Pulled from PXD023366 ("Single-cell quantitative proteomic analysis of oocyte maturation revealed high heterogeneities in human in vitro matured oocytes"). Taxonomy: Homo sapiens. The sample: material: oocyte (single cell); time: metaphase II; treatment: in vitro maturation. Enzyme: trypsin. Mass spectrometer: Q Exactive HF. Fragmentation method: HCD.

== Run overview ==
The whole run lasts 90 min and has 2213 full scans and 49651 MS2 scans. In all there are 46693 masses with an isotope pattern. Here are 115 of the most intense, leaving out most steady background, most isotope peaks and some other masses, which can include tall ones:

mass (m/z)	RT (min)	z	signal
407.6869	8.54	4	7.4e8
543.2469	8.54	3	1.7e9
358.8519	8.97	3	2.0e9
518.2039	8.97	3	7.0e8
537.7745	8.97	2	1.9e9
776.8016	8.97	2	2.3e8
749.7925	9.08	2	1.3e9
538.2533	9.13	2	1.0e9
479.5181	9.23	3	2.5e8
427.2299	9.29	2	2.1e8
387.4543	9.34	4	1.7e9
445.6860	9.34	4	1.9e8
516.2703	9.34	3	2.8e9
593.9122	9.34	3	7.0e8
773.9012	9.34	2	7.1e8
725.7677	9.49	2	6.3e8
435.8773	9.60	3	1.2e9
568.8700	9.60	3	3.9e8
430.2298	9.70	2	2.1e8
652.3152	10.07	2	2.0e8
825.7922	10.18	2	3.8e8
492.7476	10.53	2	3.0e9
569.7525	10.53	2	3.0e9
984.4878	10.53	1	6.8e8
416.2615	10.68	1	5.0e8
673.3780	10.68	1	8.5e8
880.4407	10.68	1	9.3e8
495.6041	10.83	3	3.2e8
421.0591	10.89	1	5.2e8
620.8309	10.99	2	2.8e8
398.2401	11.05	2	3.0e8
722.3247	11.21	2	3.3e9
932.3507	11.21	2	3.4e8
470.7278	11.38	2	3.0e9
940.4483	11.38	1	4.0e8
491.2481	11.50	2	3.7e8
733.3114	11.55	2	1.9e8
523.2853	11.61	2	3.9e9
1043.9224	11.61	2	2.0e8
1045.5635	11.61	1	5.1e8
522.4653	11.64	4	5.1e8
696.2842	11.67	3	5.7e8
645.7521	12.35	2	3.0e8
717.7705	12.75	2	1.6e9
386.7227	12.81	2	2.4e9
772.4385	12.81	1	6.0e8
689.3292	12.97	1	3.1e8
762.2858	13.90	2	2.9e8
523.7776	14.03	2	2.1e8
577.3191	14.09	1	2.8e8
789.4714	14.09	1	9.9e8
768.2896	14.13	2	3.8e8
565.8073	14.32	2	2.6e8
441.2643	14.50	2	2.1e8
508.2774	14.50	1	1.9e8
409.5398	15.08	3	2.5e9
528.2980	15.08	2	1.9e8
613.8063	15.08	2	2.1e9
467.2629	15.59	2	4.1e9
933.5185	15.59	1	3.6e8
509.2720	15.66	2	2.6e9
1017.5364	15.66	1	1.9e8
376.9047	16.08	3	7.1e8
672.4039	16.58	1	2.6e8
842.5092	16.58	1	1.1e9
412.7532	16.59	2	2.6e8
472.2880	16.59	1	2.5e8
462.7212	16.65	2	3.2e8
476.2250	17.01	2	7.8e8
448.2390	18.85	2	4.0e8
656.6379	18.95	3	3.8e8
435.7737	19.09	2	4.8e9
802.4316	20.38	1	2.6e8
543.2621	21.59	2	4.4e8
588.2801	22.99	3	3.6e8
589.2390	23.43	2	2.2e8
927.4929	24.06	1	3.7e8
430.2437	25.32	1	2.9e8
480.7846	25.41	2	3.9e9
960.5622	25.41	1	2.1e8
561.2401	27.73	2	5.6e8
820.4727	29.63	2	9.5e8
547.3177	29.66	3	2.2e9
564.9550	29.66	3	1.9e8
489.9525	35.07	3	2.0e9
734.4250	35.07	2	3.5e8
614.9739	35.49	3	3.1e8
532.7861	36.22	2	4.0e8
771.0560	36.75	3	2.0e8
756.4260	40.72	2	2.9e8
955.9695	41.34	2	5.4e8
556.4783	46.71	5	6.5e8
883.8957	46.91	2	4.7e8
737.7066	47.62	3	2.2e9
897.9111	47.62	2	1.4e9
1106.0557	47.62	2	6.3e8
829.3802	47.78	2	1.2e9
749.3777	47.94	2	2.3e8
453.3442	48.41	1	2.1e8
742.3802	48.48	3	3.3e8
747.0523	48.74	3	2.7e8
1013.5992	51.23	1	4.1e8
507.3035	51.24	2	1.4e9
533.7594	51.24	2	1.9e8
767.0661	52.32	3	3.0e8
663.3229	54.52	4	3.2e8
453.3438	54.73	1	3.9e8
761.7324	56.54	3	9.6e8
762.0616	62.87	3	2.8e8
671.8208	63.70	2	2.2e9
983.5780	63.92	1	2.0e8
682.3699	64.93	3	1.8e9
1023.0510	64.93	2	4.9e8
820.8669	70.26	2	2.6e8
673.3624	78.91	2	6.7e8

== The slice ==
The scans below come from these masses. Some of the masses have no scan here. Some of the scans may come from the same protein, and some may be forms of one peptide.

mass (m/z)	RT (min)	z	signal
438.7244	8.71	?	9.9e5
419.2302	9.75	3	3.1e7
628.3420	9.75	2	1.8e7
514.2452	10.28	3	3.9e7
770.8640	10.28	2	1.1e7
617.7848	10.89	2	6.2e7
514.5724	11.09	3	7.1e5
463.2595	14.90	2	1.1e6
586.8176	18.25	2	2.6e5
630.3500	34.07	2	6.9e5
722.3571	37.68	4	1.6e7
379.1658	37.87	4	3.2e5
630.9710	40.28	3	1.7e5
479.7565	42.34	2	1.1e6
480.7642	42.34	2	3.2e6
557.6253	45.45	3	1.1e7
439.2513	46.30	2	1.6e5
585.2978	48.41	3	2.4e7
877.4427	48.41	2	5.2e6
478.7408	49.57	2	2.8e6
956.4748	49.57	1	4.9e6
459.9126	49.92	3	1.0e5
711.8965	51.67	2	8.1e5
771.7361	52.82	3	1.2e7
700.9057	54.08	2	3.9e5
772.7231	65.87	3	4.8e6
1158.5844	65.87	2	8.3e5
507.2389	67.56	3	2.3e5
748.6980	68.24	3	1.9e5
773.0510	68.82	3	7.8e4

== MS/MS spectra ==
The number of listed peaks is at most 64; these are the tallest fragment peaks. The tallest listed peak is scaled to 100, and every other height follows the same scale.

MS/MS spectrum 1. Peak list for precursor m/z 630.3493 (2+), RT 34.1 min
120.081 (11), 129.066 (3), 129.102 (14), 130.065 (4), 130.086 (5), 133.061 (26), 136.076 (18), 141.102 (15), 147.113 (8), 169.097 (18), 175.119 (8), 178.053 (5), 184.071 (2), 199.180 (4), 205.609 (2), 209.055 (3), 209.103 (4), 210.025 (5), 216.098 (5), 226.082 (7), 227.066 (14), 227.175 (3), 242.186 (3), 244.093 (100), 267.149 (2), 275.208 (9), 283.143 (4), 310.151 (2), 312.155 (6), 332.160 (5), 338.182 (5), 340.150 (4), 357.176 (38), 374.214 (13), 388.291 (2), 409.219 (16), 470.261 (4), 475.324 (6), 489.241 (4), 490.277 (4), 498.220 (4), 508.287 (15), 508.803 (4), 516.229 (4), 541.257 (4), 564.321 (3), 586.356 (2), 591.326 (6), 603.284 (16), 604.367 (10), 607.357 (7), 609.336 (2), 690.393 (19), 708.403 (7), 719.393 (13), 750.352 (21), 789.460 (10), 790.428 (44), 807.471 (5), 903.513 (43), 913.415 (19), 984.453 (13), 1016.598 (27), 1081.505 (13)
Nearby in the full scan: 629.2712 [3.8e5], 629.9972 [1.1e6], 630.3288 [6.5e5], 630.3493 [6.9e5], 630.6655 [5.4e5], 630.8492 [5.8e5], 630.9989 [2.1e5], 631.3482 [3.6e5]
Ion assignments: 147.113 -> y1; 275.208 -> y2; 388.291 -> y3; 475.324 -> y4; 604.367 -> y5; 719.393 -> y6; 790.428 -> y7; 903.513 -> y8; 1016.598 -> y9; 508.803 -> y9²⁺; 244.093 -> b2; 357.176 -> b3; 470.261 -> b4; 129.102 -> y1-H2O; 130.086 -> y1-NH3; 586.356 -> y5-H2O; 564.321 -> y10-NH3²⁺; 226.082 -> b2-H2O; 227.066 -> b2-NH3; 340.150 -> b3-NH3; 216.098 -> a2; 199.180 -> int LL-CO; 227.175 -> int LL; 242.186 -> int LK
Likeliest peptide: DQLLADESLKK (99%)

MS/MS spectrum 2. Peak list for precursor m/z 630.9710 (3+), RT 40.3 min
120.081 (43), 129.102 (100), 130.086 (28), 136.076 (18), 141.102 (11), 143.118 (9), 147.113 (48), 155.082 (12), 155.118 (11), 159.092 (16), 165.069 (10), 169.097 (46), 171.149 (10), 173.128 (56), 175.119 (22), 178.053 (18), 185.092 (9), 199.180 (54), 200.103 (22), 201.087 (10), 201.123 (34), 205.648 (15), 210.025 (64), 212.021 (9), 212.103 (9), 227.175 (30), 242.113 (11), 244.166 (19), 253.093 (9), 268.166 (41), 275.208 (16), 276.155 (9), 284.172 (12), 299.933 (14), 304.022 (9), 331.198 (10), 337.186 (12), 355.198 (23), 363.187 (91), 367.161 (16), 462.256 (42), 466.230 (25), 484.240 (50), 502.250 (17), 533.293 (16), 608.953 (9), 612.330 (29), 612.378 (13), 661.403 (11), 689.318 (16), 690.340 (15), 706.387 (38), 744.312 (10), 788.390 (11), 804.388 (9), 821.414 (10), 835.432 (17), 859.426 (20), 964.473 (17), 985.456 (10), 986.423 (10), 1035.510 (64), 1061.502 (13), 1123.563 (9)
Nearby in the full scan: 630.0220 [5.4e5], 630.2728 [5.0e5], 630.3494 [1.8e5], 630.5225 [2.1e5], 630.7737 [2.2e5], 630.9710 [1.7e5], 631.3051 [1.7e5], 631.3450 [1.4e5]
Ion assignments: 147.113 -> y1; 284.172 -> y2; 200.103 -> y3²⁺; 744.312 -> y6; 985.456 -> y8; 201.123 -> b2; 612.330 -> b7; 129.102 -> y1-H2O; 130.086 -> y1-NH3; 173.128 -> a2; 136.076 -> immonium Y
Likeliest peptide: SLSPGIGYMIQDTEDHK (80%) / something else (20%)

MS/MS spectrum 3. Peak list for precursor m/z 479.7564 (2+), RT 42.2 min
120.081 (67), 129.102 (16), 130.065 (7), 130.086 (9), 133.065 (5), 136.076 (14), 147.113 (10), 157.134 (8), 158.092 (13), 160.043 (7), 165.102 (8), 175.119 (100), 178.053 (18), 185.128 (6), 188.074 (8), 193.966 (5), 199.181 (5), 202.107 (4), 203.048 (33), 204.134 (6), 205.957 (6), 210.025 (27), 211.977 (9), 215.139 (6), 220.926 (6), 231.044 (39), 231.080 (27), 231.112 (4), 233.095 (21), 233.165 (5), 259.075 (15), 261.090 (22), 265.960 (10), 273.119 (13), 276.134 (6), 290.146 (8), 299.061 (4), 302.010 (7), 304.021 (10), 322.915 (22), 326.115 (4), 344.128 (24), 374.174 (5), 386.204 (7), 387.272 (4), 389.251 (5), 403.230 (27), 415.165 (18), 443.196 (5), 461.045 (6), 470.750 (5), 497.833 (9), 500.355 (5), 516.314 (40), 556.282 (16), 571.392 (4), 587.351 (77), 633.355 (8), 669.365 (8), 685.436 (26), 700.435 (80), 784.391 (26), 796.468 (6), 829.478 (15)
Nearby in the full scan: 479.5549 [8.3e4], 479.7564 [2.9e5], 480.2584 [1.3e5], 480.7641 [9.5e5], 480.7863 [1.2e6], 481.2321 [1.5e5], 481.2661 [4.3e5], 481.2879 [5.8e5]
Ion assignments: 175.119 -> y1; 290.146 -> y2; 403.230 -> y3; 516.314 -> y4; 587.351 -> y5; 700.435 -> y6; 259.075 -> b2; 443.196 -> b4; 556.282 -> b5; 669.365 -> b6; 784.391 -> b7; 158.092 -> y1-NH3; 273.119 -> y2-NH3; 386.204 -> y3-NH3; 231.080 -> a2; 470.750 -> precursor-H2O²⁺; 157.134 -> int LA-CO; 185.128 -> int LA
Likeliest peptide: M(ox)E(-h2o)LAILDR (90%)

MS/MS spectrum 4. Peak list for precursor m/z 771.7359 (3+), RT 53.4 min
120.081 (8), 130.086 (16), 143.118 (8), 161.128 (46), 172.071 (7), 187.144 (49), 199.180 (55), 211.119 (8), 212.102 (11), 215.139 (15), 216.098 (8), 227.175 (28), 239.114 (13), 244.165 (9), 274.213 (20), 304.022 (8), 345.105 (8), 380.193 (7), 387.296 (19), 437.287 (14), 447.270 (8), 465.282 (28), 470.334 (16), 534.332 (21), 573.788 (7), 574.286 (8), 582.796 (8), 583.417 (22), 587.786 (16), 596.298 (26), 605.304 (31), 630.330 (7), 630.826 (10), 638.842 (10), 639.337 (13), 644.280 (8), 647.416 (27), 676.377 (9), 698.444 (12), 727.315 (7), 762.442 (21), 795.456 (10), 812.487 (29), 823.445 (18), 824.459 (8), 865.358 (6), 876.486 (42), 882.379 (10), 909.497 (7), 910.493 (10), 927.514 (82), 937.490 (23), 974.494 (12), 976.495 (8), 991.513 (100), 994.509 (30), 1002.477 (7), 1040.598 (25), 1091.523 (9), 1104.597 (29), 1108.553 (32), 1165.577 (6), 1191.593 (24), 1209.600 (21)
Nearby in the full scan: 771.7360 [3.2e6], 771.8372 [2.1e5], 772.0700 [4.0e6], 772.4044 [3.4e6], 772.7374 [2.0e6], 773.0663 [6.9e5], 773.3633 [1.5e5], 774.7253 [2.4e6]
Ion assignments: -
Likeliest peptide: unknown

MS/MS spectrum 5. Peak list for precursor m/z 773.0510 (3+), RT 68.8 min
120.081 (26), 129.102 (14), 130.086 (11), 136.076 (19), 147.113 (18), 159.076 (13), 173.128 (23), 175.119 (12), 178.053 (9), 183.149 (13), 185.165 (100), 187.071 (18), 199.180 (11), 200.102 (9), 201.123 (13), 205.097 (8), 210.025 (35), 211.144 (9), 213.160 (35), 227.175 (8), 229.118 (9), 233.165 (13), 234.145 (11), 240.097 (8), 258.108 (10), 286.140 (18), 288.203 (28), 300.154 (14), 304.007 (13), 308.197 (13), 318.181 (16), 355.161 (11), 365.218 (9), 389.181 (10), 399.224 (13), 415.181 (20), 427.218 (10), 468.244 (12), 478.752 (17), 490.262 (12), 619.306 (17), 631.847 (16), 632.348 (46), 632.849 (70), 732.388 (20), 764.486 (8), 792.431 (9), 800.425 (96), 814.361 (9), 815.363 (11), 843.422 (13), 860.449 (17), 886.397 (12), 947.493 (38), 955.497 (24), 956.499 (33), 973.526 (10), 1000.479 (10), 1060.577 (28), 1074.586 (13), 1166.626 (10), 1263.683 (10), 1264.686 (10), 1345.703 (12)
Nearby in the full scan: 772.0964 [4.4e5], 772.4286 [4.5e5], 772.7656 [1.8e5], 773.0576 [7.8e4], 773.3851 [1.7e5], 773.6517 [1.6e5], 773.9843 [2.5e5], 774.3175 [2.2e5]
Ion assignments: 147.113 -> y1; 234.145 -> y2; 490.262 -> y4; 619.306 -> y5; 732.388 -> y6; 860.449 -> y7; 973.526 -> y8; 1074.586 -> y9; 187.071 -> b2; 300.154 -> b3; 415.181 -> b4; 129.102 -> y1-H2O; 130.086 -> y1-NH3; 843.422 -> y7-NH3; 956.499 -> y8-NH3; 478.752 -> y8-NH3²⁺; 1000.479 -> y17-H2O²⁺; 159.076 -> a2
Likeliest peptide: DALN(deam)LAQMQEQTLQLEQQSK (98%)

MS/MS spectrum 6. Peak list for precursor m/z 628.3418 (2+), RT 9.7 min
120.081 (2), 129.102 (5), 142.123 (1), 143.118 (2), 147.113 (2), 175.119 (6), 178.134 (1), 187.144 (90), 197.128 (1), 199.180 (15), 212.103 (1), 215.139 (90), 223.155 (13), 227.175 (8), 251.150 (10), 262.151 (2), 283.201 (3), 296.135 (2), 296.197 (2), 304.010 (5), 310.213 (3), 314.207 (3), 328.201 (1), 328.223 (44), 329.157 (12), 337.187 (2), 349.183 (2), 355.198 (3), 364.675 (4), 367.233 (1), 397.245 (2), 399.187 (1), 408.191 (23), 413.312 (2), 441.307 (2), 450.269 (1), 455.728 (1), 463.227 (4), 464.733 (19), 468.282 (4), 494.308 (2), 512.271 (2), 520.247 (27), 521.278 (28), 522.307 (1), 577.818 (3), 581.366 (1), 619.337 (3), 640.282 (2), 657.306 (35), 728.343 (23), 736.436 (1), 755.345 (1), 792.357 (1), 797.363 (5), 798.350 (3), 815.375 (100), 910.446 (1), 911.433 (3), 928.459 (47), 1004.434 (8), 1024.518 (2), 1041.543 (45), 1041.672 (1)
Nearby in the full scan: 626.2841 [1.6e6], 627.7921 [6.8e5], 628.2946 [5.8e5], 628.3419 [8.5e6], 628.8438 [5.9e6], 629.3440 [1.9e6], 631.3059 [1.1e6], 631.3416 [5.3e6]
Ion assignments: 175.119 -> y1; 262.151 -> y2; 349.183 -> y3; 463.227 -> y4; 520.247 -> y5; 657.306 -> y6; 329.157 -> y6²⁺; 728.343 -> y7; 364.675 -> y7²⁺; 815.375 -> y8; 408.191 -> y8²⁺; 928.459 -> y9; 464.733 -> y9²⁺; 1041.543 -> y10; 521.278 -> y10²⁺; 577.818 -> y11²⁺; 215.139 -> b2; 328.223 -> b3; 441.307 -> b4; 736.436 -> b7; 640.282 -> y6-NH3; 797.363 -> y8-H2O; 798.350 -> y8-NH3; 399.187 -> y8-H2O²⁺; 910.446 -> y9-H2O; 911.433 -> y9-NH3; 455.728 -> y9-H2O²⁺; 1024.518 -> y10-NH3; 512.271 -> y10-H2O²⁺; 197.128 -> b2-H2O; 310.213 -> b3-H2O; 581.366 -> b6-H2O; 187.144 -> a2; 413.312 -> a4; 619.337 -> precursor-H2O²⁺; 199.180 -> int IL-CO; 227.175 -> int IL; 296.135 -> int SAH; 296.197 -> int LIS-H2O; 314.207 -> int LIS
Likeliest peptide: TILISAHGNSSR (99%)

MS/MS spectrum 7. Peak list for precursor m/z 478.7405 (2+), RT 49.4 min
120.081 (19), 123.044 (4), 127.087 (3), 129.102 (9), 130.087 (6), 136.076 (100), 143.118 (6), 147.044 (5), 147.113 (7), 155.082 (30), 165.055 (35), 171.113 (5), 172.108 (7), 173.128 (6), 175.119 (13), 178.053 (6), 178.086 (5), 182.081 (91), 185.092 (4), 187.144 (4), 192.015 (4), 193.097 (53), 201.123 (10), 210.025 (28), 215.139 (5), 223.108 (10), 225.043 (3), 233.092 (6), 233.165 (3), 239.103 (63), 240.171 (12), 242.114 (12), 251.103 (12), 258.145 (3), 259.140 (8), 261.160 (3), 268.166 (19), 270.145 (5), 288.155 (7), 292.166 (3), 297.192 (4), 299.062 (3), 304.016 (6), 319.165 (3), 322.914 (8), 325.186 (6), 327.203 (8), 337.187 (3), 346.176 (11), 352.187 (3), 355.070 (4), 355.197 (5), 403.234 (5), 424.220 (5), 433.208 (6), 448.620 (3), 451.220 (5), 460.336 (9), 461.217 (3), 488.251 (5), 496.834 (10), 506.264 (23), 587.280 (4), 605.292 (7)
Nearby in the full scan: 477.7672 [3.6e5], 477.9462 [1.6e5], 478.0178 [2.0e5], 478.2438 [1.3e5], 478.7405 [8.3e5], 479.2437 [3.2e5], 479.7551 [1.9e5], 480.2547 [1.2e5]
Ion assignments: 182.081 -> y1; 239.103 -> y2; 352.187 -> y3; 506.264 -> y5; 251.103 -> b2; 451.220 -> b4; 605.292 -> b6; 233.092 -> b2-H2O; 346.176 -> b3-H2O; 433.208 -> b4-H2O; 587.280 -> b6-H2O; 223.108 -> a2; 127.087 -> int PG-CO; 143.118 -> int GI-CO; 155.082 -> int PG; 171.113 -> int GI; 173.128 -> int SL-CO; 185.092 -> int SP; 201.123 -> int SL; 242.114 -> int SPG; 268.166 -> int PGI; 270.145 -> int SLS-H2O; 288.155 -> int SLS; 325.186 -> int PGIG; 355.197 -> int LSPG; 136.076 -> immonium Y
Likeliest peptide: YSLSPGIGY (99%)

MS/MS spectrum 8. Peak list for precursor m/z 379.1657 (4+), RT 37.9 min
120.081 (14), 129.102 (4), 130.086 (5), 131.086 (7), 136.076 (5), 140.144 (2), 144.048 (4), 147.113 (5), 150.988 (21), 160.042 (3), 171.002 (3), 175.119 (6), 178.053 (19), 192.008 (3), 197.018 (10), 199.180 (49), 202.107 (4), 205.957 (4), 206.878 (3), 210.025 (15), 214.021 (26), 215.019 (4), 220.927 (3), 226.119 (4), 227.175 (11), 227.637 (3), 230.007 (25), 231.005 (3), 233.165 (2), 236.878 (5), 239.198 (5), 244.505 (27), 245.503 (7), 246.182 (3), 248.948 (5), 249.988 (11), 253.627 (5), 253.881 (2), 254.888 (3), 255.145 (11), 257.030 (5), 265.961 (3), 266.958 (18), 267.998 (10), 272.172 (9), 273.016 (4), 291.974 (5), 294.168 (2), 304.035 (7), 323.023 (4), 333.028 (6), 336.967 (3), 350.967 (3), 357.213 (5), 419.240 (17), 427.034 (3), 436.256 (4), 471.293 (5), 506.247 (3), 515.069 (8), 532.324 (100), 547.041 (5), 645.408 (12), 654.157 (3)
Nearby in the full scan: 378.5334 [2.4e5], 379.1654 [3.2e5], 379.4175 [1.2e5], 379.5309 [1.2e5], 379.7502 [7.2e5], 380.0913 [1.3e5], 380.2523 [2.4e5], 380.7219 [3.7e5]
Ion assignments: 147.113 -> y1; 246.182 -> y2; 471.293 -> y4; 654.157 -> b5; 129.102 -> y1-H2O; 130.086 -> y1-NH3; 357.213 -> y3-NH3; 227.637 -> y4-NH3²⁺; 120.081 -> immonium F
Likeliest peptide: VNEEEEFIPQVK with an iron(III) ion in place of three protons (+52.911 Da); the site is not settled (40%) / something else (60%)

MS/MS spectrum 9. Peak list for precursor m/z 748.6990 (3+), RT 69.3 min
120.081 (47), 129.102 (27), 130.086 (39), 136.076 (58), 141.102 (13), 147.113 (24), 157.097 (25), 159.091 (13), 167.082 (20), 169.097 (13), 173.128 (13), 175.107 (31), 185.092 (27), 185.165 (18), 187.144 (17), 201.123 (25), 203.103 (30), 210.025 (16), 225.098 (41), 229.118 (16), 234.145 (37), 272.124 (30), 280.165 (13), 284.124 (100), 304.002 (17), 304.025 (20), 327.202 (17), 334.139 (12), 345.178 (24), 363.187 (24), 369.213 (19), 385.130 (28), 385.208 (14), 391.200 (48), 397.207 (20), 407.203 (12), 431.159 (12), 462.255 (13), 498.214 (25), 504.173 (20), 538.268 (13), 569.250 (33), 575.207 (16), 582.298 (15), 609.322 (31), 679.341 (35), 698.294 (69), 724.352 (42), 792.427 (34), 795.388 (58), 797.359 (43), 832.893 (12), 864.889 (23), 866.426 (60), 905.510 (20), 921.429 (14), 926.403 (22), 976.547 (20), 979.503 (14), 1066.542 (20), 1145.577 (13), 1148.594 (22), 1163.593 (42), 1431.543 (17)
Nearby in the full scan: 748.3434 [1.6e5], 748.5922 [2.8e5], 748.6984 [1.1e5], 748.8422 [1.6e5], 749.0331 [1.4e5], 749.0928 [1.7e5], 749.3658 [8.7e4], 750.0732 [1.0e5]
Ion assignments: 147.113 -> y1; 391.200 -> y3; 538.268 -> y4; 864.889 -> y15²⁺; 921.429 -> y16²⁺; 203.103 -> b2; 1163.593 -> b11; 129.102 -> y1-H2O; 130.086 -> y1-NH3; 327.202 -> y3-CH4SO; 832.893 -> y15-CH4SO²⁺; 185.092 -> b2-H2O; 272.124 -> b3-H2O; 385.208 -> b4-H2O; 1145.577 -> b11-H2O; 175.107 -> a2; 120.081 -> immonium F
Likeliest peptide: TTSLILDTPQAADLDEFPM(ox)K with a sodium ion in place of a proton (+21.982 Da); the site is not settled (40%) / something else (60%)

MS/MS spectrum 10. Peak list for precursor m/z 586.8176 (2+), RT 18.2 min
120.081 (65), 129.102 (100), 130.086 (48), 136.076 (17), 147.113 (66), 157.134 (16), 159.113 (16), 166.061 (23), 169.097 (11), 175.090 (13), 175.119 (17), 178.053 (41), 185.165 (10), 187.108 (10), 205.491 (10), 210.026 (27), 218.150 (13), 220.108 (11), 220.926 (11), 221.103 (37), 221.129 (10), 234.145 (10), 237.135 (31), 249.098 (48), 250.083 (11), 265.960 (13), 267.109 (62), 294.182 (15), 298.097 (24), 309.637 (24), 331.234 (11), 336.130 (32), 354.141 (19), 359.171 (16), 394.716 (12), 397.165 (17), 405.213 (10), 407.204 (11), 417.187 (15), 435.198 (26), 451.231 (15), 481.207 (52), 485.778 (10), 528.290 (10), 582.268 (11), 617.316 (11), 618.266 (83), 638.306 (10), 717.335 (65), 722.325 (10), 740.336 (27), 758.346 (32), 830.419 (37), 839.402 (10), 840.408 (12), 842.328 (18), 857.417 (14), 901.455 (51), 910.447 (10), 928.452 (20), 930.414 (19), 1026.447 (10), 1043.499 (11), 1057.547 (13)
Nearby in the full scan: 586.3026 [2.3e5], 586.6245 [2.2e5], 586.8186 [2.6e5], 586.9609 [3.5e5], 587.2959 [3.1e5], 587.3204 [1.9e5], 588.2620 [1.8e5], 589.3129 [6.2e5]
Ion assignments: 147.113 -> y1; 294.182 -> y2; 485.778 -> y8²⁺; 397.165 -> b4; 638.306 -> b6; 129.102 -> y1-H2O; 130.086 -> y1-NH3; 405.213 -> y3-NH3; 175.090 -> a2; 120.081 -> immonium F
Likeliest peptide: MAGHQLLQFK (80%) / something else (20%)

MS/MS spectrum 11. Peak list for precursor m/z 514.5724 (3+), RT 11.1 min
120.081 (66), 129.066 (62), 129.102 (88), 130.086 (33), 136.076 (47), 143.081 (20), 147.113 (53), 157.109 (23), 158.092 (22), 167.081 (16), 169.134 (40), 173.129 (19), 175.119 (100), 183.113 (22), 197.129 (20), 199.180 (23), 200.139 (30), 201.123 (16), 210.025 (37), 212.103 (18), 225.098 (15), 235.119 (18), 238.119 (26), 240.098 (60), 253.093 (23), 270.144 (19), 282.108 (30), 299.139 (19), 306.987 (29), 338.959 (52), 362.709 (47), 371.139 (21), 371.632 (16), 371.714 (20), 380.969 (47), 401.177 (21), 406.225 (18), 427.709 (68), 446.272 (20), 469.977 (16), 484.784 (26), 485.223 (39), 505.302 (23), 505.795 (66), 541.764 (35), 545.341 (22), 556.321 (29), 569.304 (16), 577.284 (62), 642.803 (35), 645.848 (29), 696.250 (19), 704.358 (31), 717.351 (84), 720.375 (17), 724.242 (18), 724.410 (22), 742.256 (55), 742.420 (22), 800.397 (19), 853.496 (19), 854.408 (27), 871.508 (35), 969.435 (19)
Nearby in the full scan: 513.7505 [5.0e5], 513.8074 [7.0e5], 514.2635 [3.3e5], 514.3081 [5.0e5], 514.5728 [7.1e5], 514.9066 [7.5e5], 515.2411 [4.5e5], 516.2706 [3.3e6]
Ion assignments: 175.119 -> y1; 717.351 -> y6; 854.408 -> y7; 427.709 -> y7²⁺; 969.435 -> y8; 485.223 -> y8²⁺; 541.764 -> y9²⁺; 577.284 -> y10²⁺; 642.803 -> y11²⁺; 157.109 -> y1-H2O; 158.092 -> y1-NH3; 240.098 -> b2-H2O; 371.139 -> b3-H2O
Likeliest peptide: EQMALN(deam)HGEEQVR (99%)

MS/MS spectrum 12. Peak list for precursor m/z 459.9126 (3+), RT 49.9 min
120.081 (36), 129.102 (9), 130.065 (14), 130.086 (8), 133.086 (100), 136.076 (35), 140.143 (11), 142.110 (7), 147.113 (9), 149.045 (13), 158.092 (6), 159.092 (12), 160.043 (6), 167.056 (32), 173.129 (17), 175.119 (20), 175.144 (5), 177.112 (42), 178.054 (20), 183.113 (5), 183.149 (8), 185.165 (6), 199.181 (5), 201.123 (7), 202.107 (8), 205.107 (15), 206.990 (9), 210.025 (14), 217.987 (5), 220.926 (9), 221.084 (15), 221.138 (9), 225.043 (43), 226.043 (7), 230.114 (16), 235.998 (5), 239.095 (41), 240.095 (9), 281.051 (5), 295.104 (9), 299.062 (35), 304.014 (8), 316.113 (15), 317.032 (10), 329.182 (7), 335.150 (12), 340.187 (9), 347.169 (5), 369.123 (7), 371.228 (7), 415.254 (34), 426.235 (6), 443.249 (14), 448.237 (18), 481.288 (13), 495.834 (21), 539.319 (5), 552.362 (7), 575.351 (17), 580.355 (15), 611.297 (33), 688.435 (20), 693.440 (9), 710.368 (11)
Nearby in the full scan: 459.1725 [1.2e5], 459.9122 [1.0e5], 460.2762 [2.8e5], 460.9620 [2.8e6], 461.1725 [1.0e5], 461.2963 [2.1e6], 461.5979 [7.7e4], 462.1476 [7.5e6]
Ion assignments: 175.119 -> y1; 335.150 -> y2; 448.237 -> y3; 611.297 -> y4; 710.368 -> y5; 230.114 -> b2; 329.182 -> b3; 426.235 -> b4; 539.319 -> b5; 158.092 -> y1-NH3; 136.076 -> immonium Y
Likeliest peptide: TQVPLEVYLC(cam)R (99%)

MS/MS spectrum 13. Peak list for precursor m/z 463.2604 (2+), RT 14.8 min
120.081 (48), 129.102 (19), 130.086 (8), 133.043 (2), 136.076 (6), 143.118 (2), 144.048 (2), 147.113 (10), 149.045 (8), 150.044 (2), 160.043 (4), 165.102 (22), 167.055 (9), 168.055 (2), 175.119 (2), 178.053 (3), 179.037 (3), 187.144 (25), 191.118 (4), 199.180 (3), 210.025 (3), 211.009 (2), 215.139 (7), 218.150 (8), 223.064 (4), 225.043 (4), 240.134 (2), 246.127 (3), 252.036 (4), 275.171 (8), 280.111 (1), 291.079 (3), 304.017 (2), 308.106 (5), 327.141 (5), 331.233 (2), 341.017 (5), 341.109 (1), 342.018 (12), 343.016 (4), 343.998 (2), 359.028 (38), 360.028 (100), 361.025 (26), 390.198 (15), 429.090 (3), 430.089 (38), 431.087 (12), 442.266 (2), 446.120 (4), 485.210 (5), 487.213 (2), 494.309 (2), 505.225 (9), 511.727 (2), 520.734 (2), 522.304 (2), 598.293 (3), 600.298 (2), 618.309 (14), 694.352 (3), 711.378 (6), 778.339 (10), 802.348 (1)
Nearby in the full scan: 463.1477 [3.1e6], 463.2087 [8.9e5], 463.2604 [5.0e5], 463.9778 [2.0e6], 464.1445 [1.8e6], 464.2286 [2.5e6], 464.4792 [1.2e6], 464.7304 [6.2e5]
Compared with scan 6, the neutral mass is about 330.16 Da lighter. Recurring here: that scan's b2. Moved by the same mass: that scan's y6 to 327.141 (y3 here), y8 to 485.210 (y5 here), y9 to 598.293 (y6 here), y10 to 711.378 (y7 here).
Ion assignments: 327.141 -> y3; 485.210 -> y5; 598.293 -> y6; 711.378 -> y7; 215.139 -> b2; 694.352 -> y7-NH3; 187.144 -> a2
Likeliest peptide: TILISAHGN (50%) / something else (50%)

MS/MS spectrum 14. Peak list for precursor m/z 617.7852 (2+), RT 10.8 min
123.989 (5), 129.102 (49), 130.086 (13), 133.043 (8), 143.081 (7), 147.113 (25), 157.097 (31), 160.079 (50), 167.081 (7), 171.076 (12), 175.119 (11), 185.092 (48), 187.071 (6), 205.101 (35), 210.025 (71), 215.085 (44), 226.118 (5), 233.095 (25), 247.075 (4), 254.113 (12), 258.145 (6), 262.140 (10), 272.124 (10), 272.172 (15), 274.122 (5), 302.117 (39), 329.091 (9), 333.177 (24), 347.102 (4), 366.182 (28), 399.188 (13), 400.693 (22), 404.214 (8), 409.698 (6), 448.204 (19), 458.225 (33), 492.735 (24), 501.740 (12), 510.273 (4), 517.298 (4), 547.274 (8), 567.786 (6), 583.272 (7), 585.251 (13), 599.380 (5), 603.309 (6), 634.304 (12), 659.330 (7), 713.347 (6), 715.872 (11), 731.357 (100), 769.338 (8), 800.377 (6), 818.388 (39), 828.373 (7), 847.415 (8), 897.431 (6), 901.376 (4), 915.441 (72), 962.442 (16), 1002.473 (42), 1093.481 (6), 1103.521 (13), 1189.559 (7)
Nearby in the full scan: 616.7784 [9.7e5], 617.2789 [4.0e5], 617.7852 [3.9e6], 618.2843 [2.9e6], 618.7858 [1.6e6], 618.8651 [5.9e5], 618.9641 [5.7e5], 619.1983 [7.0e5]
Ion assignments: 147.113 -> y1; 262.140 -> y2; 333.177 -> y3; 448.204 -> y4; 547.274 -> y5; 634.304 -> y6; 731.357 -> y7; 366.182 -> y7²⁺; 818.388 -> y8; 409.698 -> y8²⁺; 915.441 -> y9; 458.225 -> y9²⁺; 1002.473 -> y10; 501.740 -> y10²⁺; 1103.521 -> y11; 233.095 -> b2; 129.102 -> y1-H2O; 130.086 -> y1-NH3; 713.347 -> y7-H2O; 800.377 -> y8-H2O; 400.693 -> y8-H2O²⁺; 897.431 -> y9-H2O; 492.735 -> y10-H2O²⁺; 215.085 -> b2-H2O; 302.117 -> b3-H2O; 205.101 -> a2; 157.097 -> int SP-CO; 167.081 -> int SP-H2O; 185.092 -> int SP; 187.071 -> int DA; 254.113 -> int SPS-H2O; 272.124 -> int SPS; 399.188 -> int PSVD; 583.272 -> int PSPSVD; 585.251 -> int PSVDAD
Likeliest peptide: MTSPSPSVDADK (99%)

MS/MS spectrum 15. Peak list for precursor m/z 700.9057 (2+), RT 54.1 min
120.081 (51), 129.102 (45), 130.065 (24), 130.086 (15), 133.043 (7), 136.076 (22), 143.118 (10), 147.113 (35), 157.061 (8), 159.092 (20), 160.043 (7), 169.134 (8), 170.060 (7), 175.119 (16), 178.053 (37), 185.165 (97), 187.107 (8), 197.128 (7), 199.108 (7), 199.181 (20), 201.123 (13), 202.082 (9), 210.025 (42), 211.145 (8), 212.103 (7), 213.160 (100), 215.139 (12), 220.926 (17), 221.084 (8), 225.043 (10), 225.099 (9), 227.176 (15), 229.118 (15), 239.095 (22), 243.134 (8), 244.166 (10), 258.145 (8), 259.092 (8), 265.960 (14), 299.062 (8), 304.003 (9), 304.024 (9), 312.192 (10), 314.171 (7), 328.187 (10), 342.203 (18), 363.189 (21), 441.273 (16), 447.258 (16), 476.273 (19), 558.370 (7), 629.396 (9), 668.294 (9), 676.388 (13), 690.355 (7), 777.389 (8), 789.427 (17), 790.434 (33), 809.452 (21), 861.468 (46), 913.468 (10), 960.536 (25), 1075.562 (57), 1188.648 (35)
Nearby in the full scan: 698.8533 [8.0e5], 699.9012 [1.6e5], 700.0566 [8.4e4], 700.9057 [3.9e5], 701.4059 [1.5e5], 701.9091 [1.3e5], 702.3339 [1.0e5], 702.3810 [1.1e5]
Ion assignments: 147.113 -> y1; 363.189 -> y3; 476.273 -> y4; 676.388 -> y6; 790.434 -> y7; 861.468 -> y8; 960.536 -> y9; 1075.562 -> y10; 1188.648 -> y11; 213.160 -> b2; 441.273 -> b4; 129.102 -> y1-H2O; 130.086 -> y1-NH3; 258.145 -> y2-H2O; 185.165 -> a2; 199.181 -> int LI-CO; 201.123 -> int TV; 227.176 -> int LI; 229.118 -> int ID; 328.187 -> int IDV; 342.203 -> int LID
Likeliest peptide: VLIDVANTVISEK (99%)

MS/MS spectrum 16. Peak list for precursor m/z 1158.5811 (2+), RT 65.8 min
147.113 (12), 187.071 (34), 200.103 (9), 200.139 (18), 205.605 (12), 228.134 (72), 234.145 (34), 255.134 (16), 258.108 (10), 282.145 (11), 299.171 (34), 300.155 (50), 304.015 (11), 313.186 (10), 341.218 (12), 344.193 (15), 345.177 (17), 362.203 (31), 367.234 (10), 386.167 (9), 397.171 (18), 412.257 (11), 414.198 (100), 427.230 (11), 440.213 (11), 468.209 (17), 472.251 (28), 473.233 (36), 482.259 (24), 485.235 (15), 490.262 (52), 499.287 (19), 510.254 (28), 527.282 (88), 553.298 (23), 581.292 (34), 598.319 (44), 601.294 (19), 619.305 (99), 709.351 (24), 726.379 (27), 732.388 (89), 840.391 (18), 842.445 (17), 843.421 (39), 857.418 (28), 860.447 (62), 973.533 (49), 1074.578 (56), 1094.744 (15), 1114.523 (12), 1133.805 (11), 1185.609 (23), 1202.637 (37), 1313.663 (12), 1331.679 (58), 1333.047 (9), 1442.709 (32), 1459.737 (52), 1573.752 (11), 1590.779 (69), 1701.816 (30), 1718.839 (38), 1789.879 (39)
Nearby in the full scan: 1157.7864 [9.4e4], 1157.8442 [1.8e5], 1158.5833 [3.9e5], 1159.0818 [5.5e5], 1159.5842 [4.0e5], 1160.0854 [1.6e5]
Against scan 5, this peptide measures about 0.98 Da lighter. Shared peaks include scan 5's y1, y2, y4, y5, y6, y7, y8 and y9. Shifted by that mass: that scan's b4 to 414.198.
Ion assignments: 147.113 -> y1; 234.145 -> y2; 362.203 -> y3; 490.262 -> y4; 619.305 -> y5; 732.388 -> y6; 860.447 -> y7; 973.533 -> y8; 1074.578 -> y9; 1202.637 -> y10; 1331.679 -> y11; 1459.737 -> y12; 1590.779 -> y13; 1718.839 -> y14; 1789.879 -> y15; 187.071 -> b2; 300.155 -> b3; 414.198 -> b4; 527.282 -> b5; 598.319 -> b6; 726.379 -> b7; 857.418 -> b8; 1114.523 -> b10; 344.193 -> y3-H2O; 345.177 -> y3-NH3; 472.251 -> y4-H2O; 473.233 -> y4-NH3; 601.294 -> y5-H2O; 842.445 -> y7-H2O; 843.421 -> y7-NH3; 1185.609 -> y10-NH3; 1313.663 -> y11-H2O; 1442.709 -> y12-NH3; 1573.752 -> y13-NH3; 1701.816 -> y14-NH3; 282.145 -> b3-H2O; 397.171 -> b4-NH3; 510.254 -> b5-NH3; 581.292 -> b6-NH3; 709.351 -> b7-NH3; 840.391 -> b8-NH3; 499.287 -> a5; 200.103 -> int AQ; 200.139 -> int LN-CO; 228.134 -> int LN; 258.108 -> int QE; 299.171 -> int ALN; 313.186 -> int LAQ; 341.218 -> int LNL; 386.167 -> int QEQ; 412.257 -> int ALNL; 427.230 -> int NLAQ
Likeliest peptide: DALNLAQMQEQTLQLEQQSK (99%)

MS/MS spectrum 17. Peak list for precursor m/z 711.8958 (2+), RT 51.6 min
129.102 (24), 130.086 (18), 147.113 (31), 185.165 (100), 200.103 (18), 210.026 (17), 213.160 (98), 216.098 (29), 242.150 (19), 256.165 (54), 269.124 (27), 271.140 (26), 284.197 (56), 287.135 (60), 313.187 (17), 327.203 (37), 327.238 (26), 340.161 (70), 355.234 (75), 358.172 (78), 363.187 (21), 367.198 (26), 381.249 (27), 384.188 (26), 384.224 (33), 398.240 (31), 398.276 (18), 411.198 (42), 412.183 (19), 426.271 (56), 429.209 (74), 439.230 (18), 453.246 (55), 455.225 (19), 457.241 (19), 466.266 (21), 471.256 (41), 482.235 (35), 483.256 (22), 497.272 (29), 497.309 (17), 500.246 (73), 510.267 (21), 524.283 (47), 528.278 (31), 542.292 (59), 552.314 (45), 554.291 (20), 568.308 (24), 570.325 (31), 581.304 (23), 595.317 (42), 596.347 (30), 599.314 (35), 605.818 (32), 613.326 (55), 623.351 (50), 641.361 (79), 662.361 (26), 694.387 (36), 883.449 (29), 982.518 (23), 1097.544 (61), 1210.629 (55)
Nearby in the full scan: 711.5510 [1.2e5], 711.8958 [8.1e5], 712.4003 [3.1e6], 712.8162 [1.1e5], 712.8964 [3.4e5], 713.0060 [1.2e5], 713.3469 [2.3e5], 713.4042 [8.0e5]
Against scan 15, the neutral mass is about 21.98 Da heavier. The peaks in common include scan 15's b2 and y1. Shifted by that mass: scan 15's y8 to 883.449, y9 to 982.518, y10 to 1097.544, y11 to 1210.629.
Ion assignments: 147.113 -> y1; 883.449 -> y8; 982.518 -> y9; 1097.544 -> y10; 1210.629 -> y11; 605.818 -> y11²⁺; 662.361 -> y12²⁺; 213.160 -> b2; 129.102 -> y1-H2O; 130.086 -> y1-NH3; 185.165 -> a2; 269.124 -> int ANT-H2O; 287.135 -> int ANT
Likeliest peptide: VLIDVANTVISEK, carrying a sodium ion in place of a proton (+21.982 Da) at an undetermined site (90%)

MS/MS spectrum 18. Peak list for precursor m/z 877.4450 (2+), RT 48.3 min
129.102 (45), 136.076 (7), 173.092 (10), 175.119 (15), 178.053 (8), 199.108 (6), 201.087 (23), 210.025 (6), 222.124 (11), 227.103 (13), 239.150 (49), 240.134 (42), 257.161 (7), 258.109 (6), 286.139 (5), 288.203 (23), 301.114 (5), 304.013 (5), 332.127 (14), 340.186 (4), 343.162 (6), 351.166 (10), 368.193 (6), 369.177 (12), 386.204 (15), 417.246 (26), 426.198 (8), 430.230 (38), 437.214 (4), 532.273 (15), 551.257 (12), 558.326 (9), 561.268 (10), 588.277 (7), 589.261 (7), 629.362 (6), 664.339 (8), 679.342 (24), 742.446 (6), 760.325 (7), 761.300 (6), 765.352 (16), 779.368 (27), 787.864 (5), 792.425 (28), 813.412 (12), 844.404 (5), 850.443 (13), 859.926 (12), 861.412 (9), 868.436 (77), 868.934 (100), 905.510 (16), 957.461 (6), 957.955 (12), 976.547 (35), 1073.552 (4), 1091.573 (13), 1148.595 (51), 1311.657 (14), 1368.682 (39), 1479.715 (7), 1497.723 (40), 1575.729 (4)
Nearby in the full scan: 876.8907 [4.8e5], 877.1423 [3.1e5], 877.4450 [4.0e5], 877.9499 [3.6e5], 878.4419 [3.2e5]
Ion assignments: 175.119 -> y1; 288.203 -> y2; 417.246 -> y3; 532.273 -> y4; 679.342 -> y5; 792.425 -> y6; 905.510 -> y7; 976.547 -> y8; 1091.573 -> y9; 1148.595 -> y10; 1311.657 -> y11; 1368.682 -> y12; 1497.723 -> y13; 813.412 -> y14²⁺; 257.161 -> b2; 386.204 -> b3; 1479.715 -> y13-H2O; 239.150 -> b2-H2O; 240.134 -> b2-NH3; 368.193 -> b3-H2O; 369.177 -> b3-NH3; 426.198 -> b4-NH3; 588.277 -> b5-H2O; 589.261 -> b5-NH3; 760.325 -> b7-H2O; 868.436 -> precursor-H2O²⁺; 868.934 -> precursor-NH3²⁺; 136.076 -> immonium Y
Likeliest peptide: QKEGYGDALLFDELR (99%)

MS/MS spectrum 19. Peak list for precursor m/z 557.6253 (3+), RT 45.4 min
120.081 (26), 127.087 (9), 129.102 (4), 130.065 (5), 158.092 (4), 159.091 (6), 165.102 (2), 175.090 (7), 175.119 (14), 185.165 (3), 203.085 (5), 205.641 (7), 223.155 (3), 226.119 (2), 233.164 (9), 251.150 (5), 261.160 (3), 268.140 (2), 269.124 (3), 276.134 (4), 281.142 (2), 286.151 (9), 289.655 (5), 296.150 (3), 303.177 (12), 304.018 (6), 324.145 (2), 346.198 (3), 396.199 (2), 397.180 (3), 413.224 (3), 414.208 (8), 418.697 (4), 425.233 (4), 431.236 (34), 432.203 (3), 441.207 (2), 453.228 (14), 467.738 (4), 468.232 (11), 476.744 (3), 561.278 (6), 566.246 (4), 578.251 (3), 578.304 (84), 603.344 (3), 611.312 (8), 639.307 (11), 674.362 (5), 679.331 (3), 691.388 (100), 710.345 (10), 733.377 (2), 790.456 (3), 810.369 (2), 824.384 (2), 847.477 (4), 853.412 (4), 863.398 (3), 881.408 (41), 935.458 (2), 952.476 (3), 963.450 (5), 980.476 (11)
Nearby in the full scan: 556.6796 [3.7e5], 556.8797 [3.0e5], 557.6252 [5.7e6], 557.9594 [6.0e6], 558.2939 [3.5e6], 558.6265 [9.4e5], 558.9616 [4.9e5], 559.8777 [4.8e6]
Ion assignments: -
Likeliest peptide: no confident match

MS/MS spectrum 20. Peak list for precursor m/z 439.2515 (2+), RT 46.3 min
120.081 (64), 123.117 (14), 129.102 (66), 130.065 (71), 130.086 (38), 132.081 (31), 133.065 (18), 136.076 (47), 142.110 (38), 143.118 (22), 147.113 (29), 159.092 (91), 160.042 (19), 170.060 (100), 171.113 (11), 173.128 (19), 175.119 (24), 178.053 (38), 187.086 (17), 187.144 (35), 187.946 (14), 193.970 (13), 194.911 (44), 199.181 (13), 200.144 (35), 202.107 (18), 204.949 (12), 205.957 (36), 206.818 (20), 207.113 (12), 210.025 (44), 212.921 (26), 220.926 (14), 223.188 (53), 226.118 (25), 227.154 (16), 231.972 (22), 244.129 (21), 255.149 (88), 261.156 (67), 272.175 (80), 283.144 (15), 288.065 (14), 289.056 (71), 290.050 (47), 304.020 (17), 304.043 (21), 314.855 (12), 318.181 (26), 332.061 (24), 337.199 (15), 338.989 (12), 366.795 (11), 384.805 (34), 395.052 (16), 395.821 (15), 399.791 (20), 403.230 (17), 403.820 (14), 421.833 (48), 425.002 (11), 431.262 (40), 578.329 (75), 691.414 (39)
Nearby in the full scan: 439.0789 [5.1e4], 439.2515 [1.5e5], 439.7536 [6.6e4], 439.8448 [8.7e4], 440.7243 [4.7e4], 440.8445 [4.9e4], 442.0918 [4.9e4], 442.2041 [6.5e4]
Ion assignments: 147.113 -> y1; 261.156 -> y2; 431.262 -> y4; 578.329 -> y5; 691.414 -> y6; 129.102 -> y1-H2O; 130.086 -> y1-NH3; 244.129 -> y2-NH3; 272.175 -> a2; 318.181 -> int LFG; 120.081 -> immonium F; 159.092 -> immonium W
Likeliest peptide: WLFGINK (99%)

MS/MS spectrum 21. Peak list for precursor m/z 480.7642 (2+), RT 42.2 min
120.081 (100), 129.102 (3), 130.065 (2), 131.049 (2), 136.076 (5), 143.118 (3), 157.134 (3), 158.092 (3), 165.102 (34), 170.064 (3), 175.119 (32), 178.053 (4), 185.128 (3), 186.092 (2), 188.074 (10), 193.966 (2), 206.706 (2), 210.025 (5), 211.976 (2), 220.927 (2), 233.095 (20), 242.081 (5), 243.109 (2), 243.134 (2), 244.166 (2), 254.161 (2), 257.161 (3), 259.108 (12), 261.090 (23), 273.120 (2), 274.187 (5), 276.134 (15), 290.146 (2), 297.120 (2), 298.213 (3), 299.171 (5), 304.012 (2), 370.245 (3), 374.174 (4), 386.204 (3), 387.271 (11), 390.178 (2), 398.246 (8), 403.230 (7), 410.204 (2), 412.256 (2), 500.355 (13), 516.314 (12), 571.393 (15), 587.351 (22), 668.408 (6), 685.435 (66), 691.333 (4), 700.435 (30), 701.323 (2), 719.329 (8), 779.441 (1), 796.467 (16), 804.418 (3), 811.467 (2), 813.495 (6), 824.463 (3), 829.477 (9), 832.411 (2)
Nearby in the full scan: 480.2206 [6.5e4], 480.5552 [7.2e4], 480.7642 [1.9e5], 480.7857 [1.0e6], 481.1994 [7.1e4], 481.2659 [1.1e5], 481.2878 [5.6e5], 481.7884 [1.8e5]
Against scan 3, this peptide measures about 2.02 Da heavier. Shared peaks include that scan's y1, y2, y3, y4, y5 and y6. Moved by the same mass: scan 3's b2 to 261.090.
Ion assignments: 175.119 -> y1; 290.146 -> y2; 403.230 -> y3; 516.314 -> y4; 587.351 -> y5; 700.435 -> y6; 829.477 -> y7; 261.090 -> b2; 374.174 -> b3; 158.092 -> y1-NH3; 273.120 -> y2-NH3; 386.204 -> y3-NH3; 811.467 -> y7-H2O; 233.095 -> a2; 298.213 -> int LAI
Likeliest peptide: MELAILDR (99%)
Probable co-eluting peptide: FQNALLVR (2+, m/z 480.79): 274.187 -> y2; 276.134 -> b2; 387.271 -> y3; 390.178 -> b3; 500.355 -> y4; 571.393 -> y5; 685.435 -> y6; 813.495 -> y7

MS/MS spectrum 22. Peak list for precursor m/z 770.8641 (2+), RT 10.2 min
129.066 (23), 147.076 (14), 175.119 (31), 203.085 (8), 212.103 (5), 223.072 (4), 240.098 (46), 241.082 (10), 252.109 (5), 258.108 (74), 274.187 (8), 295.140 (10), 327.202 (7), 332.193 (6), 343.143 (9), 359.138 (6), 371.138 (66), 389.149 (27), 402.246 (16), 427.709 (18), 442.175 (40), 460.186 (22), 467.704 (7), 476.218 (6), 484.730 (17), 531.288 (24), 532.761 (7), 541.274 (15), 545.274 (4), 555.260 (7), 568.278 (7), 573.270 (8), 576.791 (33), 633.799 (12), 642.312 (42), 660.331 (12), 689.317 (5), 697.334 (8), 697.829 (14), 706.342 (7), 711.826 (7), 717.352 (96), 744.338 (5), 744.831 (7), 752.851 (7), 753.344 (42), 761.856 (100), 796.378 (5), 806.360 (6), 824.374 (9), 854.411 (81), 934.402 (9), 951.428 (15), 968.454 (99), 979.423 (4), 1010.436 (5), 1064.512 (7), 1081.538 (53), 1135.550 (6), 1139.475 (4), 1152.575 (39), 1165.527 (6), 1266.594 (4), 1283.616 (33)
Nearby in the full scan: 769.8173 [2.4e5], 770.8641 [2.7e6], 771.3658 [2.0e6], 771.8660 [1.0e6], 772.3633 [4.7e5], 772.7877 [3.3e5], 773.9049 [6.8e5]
Compared with scan 11, the neutral mass is about 0.98 Da lighter. Recurring here: that scan's y1, y6, y7 and y7²⁺. Shifted by that mass, divided by the ion's charge: scan 11's y8 to 968.454, y8²⁺ to 484.730, y9²⁺ to 541.274, y10²⁺ to 576.791, y11²⁺ to 642.312.
Ion assignments: 175.119 -> y1; 274.187 -> y2; 402.246 -> y3; 531.288 -> y4; 660.331 -> y5; 717.352 -> y6; 854.411 -> y7; 427.709 -> y7²⁺; 968.454 -> y8; 484.730 -> y8²⁺; 1081.538 -> y9; 541.274 -> y9²⁺; 1152.575 -> y10; 576.791 -> y10²⁺; 1283.616 -> y11; 642.312 -> y11²⁺; 706.342 -> y12²⁺; 258.108 -> b2; 389.149 -> b3; 460.186 -> b4; 573.270 -> b5; 824.374 -> b7; 1010.436 -> b9; 1139.475 -> b10; 951.428 -> y8-NH3; 476.218 -> y8-NH3²⁺; 1064.512 -> y9-NH3; 532.761 -> y9-NH3²⁺; 1135.550 -> y10-NH3; 568.278 -> y10-NH3²⁺; 1266.594 -> y11-NH3; 633.799 -> y11-NH3²⁺; 697.334 -> y12-H2O²⁺; 697.829 -> y12-NH3²⁺; 240.098 -> b2-H2O; 241.082 -> b2-NH3; 371.138 -> b3-H2O; 442.175 -> b4-H2O; 555.260 -> b5-H2O; 806.360 -> b7-H2O; 545.274 -> a5; 796.378 -> a7; 761.856 -> precursor-H2O²⁺; 203.085 -> int MA; 252.109 -> int NH
Likeliest peptide: EQMALNHGEEQVR (99%)

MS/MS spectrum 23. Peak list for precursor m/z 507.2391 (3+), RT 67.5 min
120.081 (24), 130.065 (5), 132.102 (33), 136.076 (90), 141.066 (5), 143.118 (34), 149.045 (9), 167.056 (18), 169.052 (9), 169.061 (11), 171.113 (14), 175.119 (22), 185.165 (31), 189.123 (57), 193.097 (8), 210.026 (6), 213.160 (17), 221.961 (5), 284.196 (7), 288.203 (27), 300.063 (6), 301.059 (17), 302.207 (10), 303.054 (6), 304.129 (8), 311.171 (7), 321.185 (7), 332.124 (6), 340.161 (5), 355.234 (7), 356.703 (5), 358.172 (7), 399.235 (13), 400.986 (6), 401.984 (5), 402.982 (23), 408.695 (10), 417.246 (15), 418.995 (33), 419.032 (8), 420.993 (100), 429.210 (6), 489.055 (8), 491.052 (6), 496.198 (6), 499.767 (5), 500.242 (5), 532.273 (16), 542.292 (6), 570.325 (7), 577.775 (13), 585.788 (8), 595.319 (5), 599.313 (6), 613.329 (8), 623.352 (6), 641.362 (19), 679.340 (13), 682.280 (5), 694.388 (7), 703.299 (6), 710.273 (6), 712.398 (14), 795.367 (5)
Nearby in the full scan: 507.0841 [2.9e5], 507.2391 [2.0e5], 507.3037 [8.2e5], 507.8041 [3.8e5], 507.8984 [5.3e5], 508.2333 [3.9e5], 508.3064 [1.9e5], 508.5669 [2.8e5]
Relative to scan 18, this peptide measures about 234.18 Da lighter. The peaks in common include that scan's y1, y2, y3, y4 and y5.
Ion assignments: 175.119 -> y1; 288.203 -> y2; 417.246 -> y3; 532.273 -> y4; 679.340 -> y5; 585.788 -> y10²⁺; 399.235 -> y3-H2O; 169.061 -> b2-H2O; 332.124 -> b3-H2O; 710.273 -> b7-H2O; 120.081 -> immonium F; 136.076 -> immonium Y
Likeliest peptide: EGYGDALLFDELR with a sodium ion in place of a proton (+21.982 Da); the site is not settled (90%)

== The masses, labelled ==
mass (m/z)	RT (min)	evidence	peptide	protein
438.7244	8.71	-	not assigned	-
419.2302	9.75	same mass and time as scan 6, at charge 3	TILISAHGNSSR	BPGM
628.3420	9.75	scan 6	TILISAHGNSSR	BPGM
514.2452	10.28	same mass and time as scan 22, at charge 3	EQMALNHGEEQVR	BPGM
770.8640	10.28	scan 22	EQMALNHGEEQVR	BPGM
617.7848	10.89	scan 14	MTSPSPSVDADK	PADI6
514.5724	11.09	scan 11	EQMALN(deam)HGEEQVR	BPGM
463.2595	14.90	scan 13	TILISAHGN (uncertain)	BPGM, if the peptide is right
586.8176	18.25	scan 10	MAGHQLLQFK (uncertain)	CCNI2, if the peptide is right
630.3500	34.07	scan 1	DQLLADESLKK	PADI6
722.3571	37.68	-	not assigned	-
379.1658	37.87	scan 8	VNEEEEFIPQVK and an iron(III) ion in place of three protons (+52.911 Da), position not fixed by the fragments (only a guess)	CCNI2, if the peptide is right
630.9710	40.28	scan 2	SLSPGIGYMIQDTEDHK (uncertain)	PADI6, if the peptide is right
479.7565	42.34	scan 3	M(ox)E(-h2o)LAILDR	CCNI2
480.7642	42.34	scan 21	MELAILDR	CCNI2
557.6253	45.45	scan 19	not assigned	-
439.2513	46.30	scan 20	WLFGINK	ATAD3A
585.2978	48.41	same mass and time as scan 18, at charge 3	QKEGYGDALLFDELR	PADI6
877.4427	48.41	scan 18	QKEGYGDALLFDELR	PADI6
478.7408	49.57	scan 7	YSLSPGIGY	PADI6
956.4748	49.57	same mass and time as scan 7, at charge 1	YSLSPGIGY	PADI6
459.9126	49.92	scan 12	TQVPLEVYLC(cam)R	PADI6
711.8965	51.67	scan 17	VLIDVANTVISEK and a sodium ion in place of a proton (+21.982 Da), position not fixed by the fragments	PADI6
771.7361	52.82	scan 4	not assigned	-
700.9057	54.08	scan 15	VLIDVANTVISEK	PADI6
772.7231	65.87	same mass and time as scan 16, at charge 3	DALNLAQMQEQTLQLEQQSK	ATAD3A (or a close relative)
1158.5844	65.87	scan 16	DALNLAQMQEQTLQLEQQSK	ATAD3A (or a close relative)
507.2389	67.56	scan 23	EGYGDALLFDELR plus a sodium ion in place of a proton (+21.982 Da), site not determined	PADI6
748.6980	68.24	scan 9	TTSLILDTPQAADLDEFPM(ox)K plus a sodium ion in place of a proton (+21.982 Da), site not determined (only a guess)	PADI6, if the peptide is right
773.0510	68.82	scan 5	DALN(deam)LAQMQEQTLQLEQQSK	ATAD3A (or a close relative)

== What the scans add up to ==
- Scans 1, 7, 12, 14, 15, 17, 18 and 23: 7 peptides of Inactive protein-arginine deiminase type-6 (PADI6, Q6TGC4). These scans cover residues 56-68, 87-98, 311-321, 392-400, 518-532 and 547-557 of its 694 residues. Scans 2 and 9 may belong here too.
- Scans 5, 16 and 20: 2 peptides of ATPase family AAA domain-containing protein 3A (ATAD3A, Q9NVI7). These scans cover residues 3-9 and 73-92 of its 586 residues. 1 of the peptides could also come from a close relative.
- Scans 6, 11 and 22: 2 peptides of Bisphosphoglycerate mutase (BPGM, P07738). These scans cover residues 101-113 and 182-193 of its 259 residues. Scan 13 may belong here too.